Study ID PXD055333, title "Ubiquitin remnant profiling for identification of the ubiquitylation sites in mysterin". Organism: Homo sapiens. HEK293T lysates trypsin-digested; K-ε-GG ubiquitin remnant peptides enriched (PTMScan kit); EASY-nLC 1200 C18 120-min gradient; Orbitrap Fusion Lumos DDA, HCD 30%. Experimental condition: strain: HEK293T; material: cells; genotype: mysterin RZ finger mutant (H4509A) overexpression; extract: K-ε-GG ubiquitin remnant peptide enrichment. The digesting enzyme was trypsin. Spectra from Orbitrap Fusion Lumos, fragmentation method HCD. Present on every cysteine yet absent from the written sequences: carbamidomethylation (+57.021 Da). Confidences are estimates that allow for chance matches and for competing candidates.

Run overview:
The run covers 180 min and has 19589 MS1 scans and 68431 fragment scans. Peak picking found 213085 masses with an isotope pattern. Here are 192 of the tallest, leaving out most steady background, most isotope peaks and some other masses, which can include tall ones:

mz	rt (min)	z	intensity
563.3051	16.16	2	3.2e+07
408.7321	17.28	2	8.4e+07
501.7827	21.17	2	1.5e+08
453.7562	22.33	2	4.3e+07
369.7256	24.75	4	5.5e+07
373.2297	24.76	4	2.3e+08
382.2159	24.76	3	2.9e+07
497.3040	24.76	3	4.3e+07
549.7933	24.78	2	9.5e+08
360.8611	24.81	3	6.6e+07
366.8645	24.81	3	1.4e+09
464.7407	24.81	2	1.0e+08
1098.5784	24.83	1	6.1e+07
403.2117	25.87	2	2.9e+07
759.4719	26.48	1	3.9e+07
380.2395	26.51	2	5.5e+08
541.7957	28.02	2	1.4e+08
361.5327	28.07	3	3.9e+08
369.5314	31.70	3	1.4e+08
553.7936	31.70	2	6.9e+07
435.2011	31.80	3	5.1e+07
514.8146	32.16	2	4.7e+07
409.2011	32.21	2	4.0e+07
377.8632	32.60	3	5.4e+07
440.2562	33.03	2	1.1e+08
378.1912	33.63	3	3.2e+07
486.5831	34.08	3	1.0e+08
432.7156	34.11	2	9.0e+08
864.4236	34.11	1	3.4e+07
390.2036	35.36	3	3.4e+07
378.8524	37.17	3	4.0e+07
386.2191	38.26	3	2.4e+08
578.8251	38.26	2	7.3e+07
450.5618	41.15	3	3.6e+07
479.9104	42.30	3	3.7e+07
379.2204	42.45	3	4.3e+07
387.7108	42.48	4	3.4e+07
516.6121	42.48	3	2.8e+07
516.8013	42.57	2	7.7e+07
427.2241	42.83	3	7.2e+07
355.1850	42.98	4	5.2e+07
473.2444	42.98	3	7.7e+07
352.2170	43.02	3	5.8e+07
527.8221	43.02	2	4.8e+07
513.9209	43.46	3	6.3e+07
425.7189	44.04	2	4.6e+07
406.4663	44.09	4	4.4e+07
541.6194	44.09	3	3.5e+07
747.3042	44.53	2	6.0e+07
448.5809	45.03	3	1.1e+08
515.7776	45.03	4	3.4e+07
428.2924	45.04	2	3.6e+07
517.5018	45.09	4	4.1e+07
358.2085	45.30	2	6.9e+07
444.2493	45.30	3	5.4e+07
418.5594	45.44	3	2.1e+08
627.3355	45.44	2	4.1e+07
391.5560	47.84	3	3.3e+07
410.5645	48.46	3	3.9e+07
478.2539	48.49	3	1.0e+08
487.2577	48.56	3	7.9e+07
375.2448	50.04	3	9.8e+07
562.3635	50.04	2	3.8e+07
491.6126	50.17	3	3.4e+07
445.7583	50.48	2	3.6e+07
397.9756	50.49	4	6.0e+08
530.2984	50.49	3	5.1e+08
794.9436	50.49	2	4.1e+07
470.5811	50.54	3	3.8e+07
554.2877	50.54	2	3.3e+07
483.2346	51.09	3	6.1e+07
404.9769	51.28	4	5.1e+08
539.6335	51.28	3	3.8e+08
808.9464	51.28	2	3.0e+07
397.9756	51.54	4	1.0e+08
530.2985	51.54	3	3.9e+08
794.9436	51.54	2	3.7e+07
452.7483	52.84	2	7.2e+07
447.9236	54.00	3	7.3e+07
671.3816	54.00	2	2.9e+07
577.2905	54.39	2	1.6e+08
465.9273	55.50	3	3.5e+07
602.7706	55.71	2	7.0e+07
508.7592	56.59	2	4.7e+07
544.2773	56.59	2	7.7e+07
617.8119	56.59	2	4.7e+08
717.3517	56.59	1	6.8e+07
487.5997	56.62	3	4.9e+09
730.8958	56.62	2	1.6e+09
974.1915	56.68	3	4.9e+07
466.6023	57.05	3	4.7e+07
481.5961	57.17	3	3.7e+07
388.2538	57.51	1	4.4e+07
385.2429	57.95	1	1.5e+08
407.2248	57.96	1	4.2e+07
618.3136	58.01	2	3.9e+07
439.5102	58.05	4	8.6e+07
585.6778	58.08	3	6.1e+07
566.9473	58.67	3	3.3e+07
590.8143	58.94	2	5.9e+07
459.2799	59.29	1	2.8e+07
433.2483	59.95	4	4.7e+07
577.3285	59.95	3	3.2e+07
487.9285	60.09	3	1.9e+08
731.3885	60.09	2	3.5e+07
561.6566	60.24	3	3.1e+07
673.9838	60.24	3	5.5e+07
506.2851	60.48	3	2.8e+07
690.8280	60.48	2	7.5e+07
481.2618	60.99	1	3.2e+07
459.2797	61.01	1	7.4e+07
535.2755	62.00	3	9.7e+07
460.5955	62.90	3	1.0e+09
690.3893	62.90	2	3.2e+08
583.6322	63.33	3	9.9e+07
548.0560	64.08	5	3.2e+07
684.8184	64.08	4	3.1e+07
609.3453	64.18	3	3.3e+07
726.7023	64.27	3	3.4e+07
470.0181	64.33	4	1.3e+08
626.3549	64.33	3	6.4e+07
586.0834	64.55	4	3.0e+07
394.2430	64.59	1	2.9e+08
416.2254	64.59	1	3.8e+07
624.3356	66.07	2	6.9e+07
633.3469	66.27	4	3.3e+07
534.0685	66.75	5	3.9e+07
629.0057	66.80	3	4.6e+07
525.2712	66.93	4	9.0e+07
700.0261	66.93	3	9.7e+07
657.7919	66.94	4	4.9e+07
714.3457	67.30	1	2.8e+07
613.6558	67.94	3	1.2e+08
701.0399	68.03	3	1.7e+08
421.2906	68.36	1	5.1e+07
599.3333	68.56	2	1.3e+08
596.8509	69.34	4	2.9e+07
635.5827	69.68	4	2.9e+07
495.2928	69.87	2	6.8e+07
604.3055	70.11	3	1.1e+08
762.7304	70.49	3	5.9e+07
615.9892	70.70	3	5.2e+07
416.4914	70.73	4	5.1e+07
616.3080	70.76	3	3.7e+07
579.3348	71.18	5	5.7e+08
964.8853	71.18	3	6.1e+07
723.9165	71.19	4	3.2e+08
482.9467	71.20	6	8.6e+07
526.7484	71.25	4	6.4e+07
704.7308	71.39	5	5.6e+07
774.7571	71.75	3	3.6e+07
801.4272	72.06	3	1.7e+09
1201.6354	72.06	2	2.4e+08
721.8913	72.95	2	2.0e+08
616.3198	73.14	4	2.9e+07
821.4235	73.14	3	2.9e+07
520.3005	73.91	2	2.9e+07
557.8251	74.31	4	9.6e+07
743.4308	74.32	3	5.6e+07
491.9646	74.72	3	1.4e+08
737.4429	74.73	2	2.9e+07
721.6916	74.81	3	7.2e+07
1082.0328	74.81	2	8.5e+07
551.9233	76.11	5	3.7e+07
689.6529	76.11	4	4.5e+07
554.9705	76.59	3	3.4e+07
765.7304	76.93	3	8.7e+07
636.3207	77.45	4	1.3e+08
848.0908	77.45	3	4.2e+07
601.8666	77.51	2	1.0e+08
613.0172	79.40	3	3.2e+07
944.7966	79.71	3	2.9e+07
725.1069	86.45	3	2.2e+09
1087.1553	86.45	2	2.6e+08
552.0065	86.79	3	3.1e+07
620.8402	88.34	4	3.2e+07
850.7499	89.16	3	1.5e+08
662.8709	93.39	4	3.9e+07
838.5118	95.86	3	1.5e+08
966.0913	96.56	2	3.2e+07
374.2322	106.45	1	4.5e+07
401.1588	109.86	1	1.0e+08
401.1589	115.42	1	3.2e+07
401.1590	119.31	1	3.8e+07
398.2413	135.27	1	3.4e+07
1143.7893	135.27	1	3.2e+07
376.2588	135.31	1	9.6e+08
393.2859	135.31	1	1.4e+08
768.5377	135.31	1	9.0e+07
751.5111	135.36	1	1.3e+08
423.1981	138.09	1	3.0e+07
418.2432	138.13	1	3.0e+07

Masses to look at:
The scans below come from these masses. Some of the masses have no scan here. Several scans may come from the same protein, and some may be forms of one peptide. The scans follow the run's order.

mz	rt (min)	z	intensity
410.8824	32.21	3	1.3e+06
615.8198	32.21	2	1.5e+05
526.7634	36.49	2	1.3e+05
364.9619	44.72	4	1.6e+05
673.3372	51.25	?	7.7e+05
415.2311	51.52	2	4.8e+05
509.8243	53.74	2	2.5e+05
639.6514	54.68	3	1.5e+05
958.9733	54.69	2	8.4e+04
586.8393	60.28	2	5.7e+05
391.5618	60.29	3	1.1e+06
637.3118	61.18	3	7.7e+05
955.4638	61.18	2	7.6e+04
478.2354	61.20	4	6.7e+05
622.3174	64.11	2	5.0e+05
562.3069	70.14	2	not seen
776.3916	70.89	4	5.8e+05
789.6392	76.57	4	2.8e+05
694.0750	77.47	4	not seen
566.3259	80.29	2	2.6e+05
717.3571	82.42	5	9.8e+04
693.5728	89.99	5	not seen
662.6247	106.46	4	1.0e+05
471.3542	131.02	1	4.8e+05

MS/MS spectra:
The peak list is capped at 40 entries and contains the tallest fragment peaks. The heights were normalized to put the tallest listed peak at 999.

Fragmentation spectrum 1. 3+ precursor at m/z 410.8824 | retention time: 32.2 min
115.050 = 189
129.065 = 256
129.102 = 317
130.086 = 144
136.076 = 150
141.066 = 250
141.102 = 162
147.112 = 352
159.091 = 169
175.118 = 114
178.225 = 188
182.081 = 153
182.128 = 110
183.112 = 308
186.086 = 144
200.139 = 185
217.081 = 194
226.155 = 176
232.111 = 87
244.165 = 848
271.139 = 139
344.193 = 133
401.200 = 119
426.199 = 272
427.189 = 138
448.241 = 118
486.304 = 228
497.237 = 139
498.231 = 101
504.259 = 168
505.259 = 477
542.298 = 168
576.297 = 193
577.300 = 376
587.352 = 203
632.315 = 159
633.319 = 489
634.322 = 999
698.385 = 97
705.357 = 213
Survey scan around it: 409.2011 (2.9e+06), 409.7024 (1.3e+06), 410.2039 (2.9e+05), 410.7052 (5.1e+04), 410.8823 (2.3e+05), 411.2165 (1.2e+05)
Ions assigned: 147.112 = y1 +K, 244.165 = y2 +P, 486.304 = y3 +K(gg), 587.352 = y4 +T, 129.102 = y1-H2O, 130.086 = y1-NH3, 226.155 = y2-H2O, 698.385 = y5-H2O, 426.199 = b4-H2O, 427.189 = b4-NH3, 497.237 = b5-H2O, 200.139 = a2
Putative peptide: QVTDAETK(gg)PK
How sure: 90%
Not ruled out: none close
Protein: Mitotic checkpoint protein BUB3 (BUB3, O43684)

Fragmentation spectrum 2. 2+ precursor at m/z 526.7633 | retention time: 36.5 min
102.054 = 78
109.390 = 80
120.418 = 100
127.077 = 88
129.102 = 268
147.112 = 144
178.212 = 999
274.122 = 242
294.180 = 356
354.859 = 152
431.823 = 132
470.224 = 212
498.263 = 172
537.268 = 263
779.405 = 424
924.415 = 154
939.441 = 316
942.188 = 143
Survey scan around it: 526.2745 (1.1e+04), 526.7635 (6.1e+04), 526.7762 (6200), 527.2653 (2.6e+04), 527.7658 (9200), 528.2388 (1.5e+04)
Ions assigned: 147.112 = y1 +K, 294.180 = y2 +F, 537.268 = y5 +AGD, 779.405 = y6 +K(gg), 939.441 = y7 +C, 470.224 = y7(2+), 274.122 = b2 +LC, 129.102 = y1-H2O
Putative peptide: LCK(gg)AGDFK
How sure: 99%
Not ruled out: none close
Protein: G-protein-signaling modulator 1 (GPSM1, Q86YR5)

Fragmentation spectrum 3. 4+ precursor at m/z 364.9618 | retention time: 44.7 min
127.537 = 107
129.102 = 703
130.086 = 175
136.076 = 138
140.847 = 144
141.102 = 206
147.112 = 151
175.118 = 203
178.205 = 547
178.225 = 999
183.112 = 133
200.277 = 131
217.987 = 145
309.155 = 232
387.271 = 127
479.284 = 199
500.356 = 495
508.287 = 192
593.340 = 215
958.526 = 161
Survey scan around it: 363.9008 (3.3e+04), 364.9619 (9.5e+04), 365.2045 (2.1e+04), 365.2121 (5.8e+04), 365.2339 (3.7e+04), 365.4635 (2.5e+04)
Ions assigned: none made
Putative peptide: unassigned

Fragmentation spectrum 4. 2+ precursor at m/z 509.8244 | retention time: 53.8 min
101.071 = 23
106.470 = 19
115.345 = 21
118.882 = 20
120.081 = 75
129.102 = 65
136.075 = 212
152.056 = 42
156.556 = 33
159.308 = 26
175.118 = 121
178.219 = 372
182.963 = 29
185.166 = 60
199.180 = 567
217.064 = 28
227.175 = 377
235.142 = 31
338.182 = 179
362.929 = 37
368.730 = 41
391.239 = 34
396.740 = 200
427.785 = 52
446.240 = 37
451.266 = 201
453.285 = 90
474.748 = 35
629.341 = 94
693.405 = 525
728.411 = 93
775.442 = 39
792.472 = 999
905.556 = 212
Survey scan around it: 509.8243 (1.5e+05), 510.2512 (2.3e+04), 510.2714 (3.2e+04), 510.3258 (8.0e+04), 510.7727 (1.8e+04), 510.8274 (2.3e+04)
Ions assigned: 175.118 = y1 +R, 338.182 = y2 +Y, 451.266 = y3 +L, 693.405 = y4 +K(gg), 792.472 = y5 +V, 396.740 = y5(2+), 905.556 = y6 +L, 453.285 = y6(2+), 227.175 = b2 +LL, 775.442 = y5-NH3, 199.180 = a2, 136.075 = Y immonium
Putative peptide: LLVK(gg)LYR
How sure: 98%
Not ruled out: none close
Protein: Large ribosomal subunit protein eL18 (RPL18, Q07020) (or a close relative)

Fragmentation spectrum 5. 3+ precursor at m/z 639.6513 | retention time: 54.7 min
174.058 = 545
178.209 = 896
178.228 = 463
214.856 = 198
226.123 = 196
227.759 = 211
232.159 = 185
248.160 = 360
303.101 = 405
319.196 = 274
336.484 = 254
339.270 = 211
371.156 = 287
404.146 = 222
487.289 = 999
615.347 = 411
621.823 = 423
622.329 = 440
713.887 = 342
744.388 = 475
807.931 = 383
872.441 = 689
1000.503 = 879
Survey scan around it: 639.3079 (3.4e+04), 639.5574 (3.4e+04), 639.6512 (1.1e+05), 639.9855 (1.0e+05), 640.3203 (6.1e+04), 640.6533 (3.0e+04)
Ions assigned: 248.160 = y2 +TK, 319.196 = y3 +A, 487.289 = y5 +PA, 615.347 = y6 +Q, 744.388 = y7 +E, 872.441 = y8 +Q, 1000.503 = y9 +Q, 621.823 = y10(2+) +K(gg), 713.887 = y12(2+) +AL, 807.931 = y14(2+) +TS, 174.058 = b1 +(ac)-M, 303.101 = b2 +E, 404.146 = b3 +T, 622.329 = y10(2+)+i
Putative peptide: (ac)-METSALK(gg)QQEQPAATK
How sure: 99%
Not ruled out: none close
Protein: Replication factor C subunit 5 (RFC5, P40937)

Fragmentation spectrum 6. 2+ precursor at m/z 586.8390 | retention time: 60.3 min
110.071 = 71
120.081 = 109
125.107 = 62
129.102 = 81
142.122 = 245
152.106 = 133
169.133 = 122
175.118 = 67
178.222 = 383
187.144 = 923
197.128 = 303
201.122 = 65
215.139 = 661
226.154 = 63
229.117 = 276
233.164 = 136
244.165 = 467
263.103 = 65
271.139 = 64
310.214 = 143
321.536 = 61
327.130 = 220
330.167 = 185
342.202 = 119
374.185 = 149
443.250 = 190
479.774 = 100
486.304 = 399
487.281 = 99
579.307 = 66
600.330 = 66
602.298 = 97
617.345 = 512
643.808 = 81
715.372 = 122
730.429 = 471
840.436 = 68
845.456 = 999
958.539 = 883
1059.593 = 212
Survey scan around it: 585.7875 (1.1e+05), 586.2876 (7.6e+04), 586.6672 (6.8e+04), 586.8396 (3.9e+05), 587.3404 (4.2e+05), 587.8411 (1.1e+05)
Ions assigned: 244.165 = y2 +PK, 486.304 = y3 +K(gg), 617.345 = y4 +M, 730.429 = y5 +L, 845.456 = y6 +D, 958.539 = y7 +L, 479.774 = y7(2+), 1059.593 = y8 +T, 215.139 = b2 +LT, 443.250 = b4 +LD, 129.102 = y1-H2O, 226.154 = y2-H2O, 197.128 = b2-H2O, 310.214 = b3-H2O, 187.144 = a2, 201.122 = int LD-CO, 229.117 = int LD, 330.167 = int TLD, 342.202 = int LDL, 374.185 = int MK(gg), 602.298 = int DLMK(gg)
Putative peptide: LTLDLMK(gg)PK
How sure: 99%
Not ruled out: none close
Protein: Ankyrin repeat domain-containing protein 13A (ANKRD13A, Q8IZ07)

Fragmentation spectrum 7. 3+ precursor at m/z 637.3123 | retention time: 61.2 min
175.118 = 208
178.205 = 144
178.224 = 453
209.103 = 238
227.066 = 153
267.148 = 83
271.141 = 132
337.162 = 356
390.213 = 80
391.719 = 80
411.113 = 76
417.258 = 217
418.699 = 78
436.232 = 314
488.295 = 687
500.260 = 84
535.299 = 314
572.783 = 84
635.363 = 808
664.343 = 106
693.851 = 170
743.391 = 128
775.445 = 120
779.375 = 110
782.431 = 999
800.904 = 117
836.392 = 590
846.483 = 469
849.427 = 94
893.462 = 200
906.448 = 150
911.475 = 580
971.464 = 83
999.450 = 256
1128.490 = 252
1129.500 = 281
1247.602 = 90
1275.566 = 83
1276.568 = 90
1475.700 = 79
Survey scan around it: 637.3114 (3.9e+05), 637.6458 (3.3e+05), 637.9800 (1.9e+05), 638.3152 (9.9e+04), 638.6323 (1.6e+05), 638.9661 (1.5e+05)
Ions assigned: 175.118 = y1 +R, 417.258 = y2 +K(gg), 488.295 = y3 +A, 635.363 = y4 +F, 782.431 = y5 +F, 391.719 = y5(2+), 911.475 = y6 +E, 209.103 = b2 +AH, 337.162 = b3 +Q, 436.232 = b4 +V, 535.299 = b5 +V, 664.343 = b6 +E, 779.375 = b7 +D, 836.392 = b8 +G, 418.699 = b8(2+), 999.450 = b9 +Y, 1128.490 = b10 +E, 1275.566 = b11 +F, 893.462 = y6-H2O, 971.464 = a9, 1129.500 = b10+i, 1276.568 = b11+i
Putative peptide: AHQVVEDGYEFFAK(gg)R
How sure: 99%
Not ruled out: none close
Protein: Serine/threonine-protein phosphatase PP1-alpha catalytic subunit (PPP1CA, P62136) (or a close relative)

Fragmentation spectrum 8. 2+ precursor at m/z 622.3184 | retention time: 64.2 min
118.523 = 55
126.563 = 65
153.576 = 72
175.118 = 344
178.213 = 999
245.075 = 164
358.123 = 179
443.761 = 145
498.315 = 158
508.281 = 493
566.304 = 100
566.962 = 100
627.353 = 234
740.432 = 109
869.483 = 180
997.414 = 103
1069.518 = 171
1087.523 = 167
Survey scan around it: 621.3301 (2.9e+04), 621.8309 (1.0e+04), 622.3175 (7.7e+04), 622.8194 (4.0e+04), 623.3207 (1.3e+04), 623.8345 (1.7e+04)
Ions assigned: none made
Putative peptide: unknown

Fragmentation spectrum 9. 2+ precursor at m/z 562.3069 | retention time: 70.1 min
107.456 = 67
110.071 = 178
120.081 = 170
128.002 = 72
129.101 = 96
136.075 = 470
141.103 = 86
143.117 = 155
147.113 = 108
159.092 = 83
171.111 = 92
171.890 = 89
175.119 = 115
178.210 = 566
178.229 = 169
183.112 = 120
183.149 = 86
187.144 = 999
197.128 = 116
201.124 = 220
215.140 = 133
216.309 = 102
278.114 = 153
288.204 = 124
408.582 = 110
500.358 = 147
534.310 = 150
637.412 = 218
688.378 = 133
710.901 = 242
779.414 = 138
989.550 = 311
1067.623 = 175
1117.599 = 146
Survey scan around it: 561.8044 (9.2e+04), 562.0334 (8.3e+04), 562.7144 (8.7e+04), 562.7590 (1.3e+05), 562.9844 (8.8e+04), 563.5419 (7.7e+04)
Ions assigned: none made
Putative peptide: no peptide assigned

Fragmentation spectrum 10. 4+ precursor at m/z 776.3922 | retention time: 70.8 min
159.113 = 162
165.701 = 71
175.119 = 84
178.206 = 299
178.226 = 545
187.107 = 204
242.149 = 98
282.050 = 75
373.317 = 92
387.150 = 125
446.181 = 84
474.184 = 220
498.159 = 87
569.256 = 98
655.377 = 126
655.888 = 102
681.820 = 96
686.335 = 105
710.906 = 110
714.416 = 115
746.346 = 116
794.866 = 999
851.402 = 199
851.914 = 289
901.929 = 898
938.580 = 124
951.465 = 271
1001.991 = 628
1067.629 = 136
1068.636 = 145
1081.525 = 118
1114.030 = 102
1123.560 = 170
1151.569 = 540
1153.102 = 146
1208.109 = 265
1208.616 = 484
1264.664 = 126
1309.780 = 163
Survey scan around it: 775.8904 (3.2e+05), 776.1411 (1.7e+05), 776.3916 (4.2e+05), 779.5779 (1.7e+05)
Ions assigned: none made
Putative peptide: none found

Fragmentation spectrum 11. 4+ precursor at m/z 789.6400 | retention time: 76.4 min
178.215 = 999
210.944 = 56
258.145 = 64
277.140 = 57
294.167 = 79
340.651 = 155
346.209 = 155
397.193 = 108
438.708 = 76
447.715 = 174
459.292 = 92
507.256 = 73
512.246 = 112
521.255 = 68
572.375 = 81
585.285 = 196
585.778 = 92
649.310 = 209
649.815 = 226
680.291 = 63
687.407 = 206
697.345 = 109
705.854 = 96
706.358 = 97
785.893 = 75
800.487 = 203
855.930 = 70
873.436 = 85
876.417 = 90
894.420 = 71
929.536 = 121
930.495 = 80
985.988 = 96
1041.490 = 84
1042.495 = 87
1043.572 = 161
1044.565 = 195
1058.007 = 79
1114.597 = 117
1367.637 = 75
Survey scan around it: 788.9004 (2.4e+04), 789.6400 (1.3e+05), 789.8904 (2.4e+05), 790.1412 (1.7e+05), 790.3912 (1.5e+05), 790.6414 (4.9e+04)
Ions assigned: 894.420 = y8, 447.715 = y8(2+), 1041.490 = y9 +F, 521.255 = y9(2+), 706.358 = y12(2+) +GK(gg)A, 1058.007 = b17(2+), 649.310 = y6-NH3, 876.417 = y8-H2O, 438.708 = y8-H2O(2+), 512.246 = y9-H2O(2+), 697.345 = y12-H2O(2+), 1042.495 = y9+i
Putative peptide: IIHTGKKPYKCEECGK(gg)AFNNSSTLMK
How sure: 10%
Not ruled out: IIHTGKKPYK(gg)CEECGKAFNNSSTLMK (10%); IIHTGK(gg)KPYKCEECGKAFNNSSTLMK (5%); IIHTGKK(gg)PYKCEECGKAFNNSSTLMK (5%)
Positional isomers that this scan does not fully resolve.
Protein: Zinc finger protein 99 (ZNF99, A8MXY4), if the peptide is right

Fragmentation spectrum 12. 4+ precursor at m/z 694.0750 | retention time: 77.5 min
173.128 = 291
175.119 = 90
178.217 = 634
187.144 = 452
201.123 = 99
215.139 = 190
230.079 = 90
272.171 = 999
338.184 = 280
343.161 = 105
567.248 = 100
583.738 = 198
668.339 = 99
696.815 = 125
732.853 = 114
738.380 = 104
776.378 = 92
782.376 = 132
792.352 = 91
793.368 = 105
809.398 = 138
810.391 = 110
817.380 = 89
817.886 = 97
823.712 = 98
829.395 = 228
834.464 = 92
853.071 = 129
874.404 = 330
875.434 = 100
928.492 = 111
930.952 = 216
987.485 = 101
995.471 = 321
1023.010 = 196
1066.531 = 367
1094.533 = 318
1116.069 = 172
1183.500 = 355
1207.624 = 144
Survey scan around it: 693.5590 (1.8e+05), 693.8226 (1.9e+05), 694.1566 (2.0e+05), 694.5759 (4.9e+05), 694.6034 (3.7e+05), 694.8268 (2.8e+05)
Ions assigned: 175.119 = y1 +R, 338.184 = y2 +Y, 567.248 = y4 +ND, 809.398 = y5 +K(gg), 995.471 = y6 +W, 1094.533 = y7 +V, 1207.624 = y8 +L, 834.464 = y12(2+), 829.395 = y19(3+), 853.071 = y20(3+) +A, 792.352 = y5-NH3
Putative peptide: (ac)-SSACDAGDHYPLHLLVWK(gg)NDYR
How sure: 90%
Not ruled out: none close
Protein: Ankyrin repeat domain-containing protein 13A (ANKRD13A, Q8IZ07)

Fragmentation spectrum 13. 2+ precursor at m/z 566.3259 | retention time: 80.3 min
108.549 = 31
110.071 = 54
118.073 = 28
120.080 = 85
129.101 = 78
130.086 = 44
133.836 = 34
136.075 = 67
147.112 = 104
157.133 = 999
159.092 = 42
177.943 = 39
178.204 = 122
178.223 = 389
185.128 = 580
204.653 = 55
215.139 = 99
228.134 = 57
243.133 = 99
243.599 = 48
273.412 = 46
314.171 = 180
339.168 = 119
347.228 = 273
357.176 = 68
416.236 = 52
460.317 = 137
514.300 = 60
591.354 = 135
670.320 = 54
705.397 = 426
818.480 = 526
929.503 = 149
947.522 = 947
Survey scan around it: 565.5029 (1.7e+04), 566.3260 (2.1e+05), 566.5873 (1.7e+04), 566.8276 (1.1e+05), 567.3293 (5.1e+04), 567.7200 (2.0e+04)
Ions assigned: 147.112 = y1 +K, 347.228 = y3 +SL, 460.317 = y4 +L, 591.354 = y5 +M, 705.397 = y6 +N, 818.480 = y7 +L, 947.522 = y8 +E, 185.128 = b2 +AL, 314.171 = b3 +E, 129.101 = y1-H2O, 130.086 = y1-NH3, 929.503 = y8-H2O, 157.133 = a2, 215.139 = int LE-CO, 228.134 = int LN, 243.133 = int LE, 339.168 = int ELN-H2O, 357.176 = int ELN
Putative peptide: ALELNMLSLK
How sure: 99%
Not ruled out: none close
Protein: Phosphoserine aminotransferase (PSAT1, Q9Y617)

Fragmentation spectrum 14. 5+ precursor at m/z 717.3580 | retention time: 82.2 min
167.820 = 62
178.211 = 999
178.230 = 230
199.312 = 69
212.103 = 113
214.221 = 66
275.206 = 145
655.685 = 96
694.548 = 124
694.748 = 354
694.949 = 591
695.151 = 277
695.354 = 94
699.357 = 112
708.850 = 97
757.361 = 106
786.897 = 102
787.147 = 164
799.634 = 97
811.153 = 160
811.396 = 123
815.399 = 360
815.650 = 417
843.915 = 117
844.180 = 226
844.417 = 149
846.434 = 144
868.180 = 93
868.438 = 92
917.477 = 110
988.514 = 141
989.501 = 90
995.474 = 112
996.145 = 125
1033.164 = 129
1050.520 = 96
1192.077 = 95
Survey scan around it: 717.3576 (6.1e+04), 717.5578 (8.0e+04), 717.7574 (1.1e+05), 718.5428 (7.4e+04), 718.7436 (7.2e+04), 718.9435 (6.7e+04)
Ions assigned: none made
Putative peptide: no confident match

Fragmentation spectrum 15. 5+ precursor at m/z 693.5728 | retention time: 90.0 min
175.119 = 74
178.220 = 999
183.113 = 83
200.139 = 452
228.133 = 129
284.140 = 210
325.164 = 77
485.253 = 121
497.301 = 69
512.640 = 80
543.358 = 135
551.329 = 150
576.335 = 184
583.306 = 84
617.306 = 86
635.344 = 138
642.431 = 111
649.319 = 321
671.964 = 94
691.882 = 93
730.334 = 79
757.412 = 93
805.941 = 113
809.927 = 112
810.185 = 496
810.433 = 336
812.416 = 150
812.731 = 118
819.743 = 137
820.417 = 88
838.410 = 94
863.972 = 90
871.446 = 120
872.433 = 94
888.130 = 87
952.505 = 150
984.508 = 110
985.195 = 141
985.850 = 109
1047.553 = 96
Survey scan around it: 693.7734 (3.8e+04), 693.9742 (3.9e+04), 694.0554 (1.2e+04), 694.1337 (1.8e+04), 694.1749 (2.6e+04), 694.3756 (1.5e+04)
Ions assigned: 576.335 = y5, 635.344 = y11(2+), 691.882 = y12(2+) +I, 805.941 = y14(2+) +DL, 985.195 = y24(3+), 228.133 = b2 +NL, 583.306 = y10-NH3(2+), 200.139 = a2
Putative peptide: NLPWVEK(gg)YRPQTLNDLISHQDILSTIQK
How sure: 90%
Not ruled out: none close
Protein: Replication factor C subunit 5 (RFC5, P40937)

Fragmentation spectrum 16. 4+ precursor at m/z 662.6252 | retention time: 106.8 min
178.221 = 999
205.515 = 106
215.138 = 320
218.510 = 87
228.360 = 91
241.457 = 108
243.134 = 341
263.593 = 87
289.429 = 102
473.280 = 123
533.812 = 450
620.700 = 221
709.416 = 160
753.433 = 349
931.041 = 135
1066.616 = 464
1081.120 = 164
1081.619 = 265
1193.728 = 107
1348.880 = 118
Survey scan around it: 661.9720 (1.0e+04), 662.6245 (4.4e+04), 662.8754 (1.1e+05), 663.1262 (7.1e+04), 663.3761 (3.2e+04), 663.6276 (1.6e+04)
Ions assigned: 473.280 = y4, 709.416 = y6 +HV, 1066.616 = y9 +PLF, 533.812 = y9(2+), 620.700 = y15(3+), 1081.120 = y18(2+) +PGF, 753.433 = y19(3+) +P, 243.134 = b2 +LE, 215.138 = a2, 1081.619 = y18(2+)+i
Putative peptide: LEFPPGFPVK(gg)IEIPLFHVLNAR
How sure: 90%
Not ruled out: none close
Protein: Ankyrin repeat domain-containing protein 13A (ANKRD13A, Q8IZ07)

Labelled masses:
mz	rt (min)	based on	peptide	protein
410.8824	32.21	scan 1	QVTDAETK(gg)PK	BUB3
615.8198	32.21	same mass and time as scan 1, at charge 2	QVTDAETK(gg)PK	BUB3
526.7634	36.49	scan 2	LCK(gg)AGDFK	GPSM1
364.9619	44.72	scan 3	unknown	-
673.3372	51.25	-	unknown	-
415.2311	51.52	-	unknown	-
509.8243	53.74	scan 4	LLVK(gg)LYR	RPL18 (or a close relative)
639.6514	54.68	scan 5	(ac)-METSALK(gg)QQEQPAATK	RFC5
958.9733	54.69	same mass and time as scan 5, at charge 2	(ac)-METSALK(gg)QQEQPAATK	RFC5
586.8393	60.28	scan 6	LTLDLMK(gg)PK	ANKRD13A
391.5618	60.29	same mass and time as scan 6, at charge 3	LTLDLMK(gg)PK	ANKRD13A
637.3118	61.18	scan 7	AHQVVEDGYEFFAK(gg)R	PPP1CA (or a close relative)
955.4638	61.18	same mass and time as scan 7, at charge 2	AHQVVEDGYEFFAK(gg)R	PPP1CA (or a close relative)
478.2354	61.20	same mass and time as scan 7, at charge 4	AHQVVEDGYEFFAK(gg)R	PPP1CA (or a close relative)
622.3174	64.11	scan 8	unknown	-
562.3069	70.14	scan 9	unknown	-
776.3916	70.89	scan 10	unknown	-
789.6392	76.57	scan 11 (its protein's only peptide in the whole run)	IIHTGKKPYKCEECGK(gg)AFNNSSTLMK (only a guess)	ZNF99, if the peptide is right (rests on one peptide)
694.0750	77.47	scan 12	(ac)-SSACDAGDHYPLHLLVWK(gg)NDYR	ANKRD13A
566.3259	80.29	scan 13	ALELNMLSLK	PSAT1
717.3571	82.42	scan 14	unknown	-
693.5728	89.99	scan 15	NLPWVEK(gg)YRPQTLNDLISHQDILSTIQK	RFC5
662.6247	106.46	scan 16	LEFPPGFPVK(gg)IEIPLFHVLNAR	ANKRD13A
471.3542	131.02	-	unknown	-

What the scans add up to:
- Scans 5 and 15: 2 peptides of Replication factor C subunit 5 (RFC5, P40937). These scans cover residues 1-16 and 19-46 of its 340 residues.
- Scans 6, 12 and 16: 3 peptides of Ankyrin repeat domain-containing protein 13A (ANKRD13A, Q8IZ07). These scans cover residues 2-23, 211-219 and 401-422 of its 590 residues.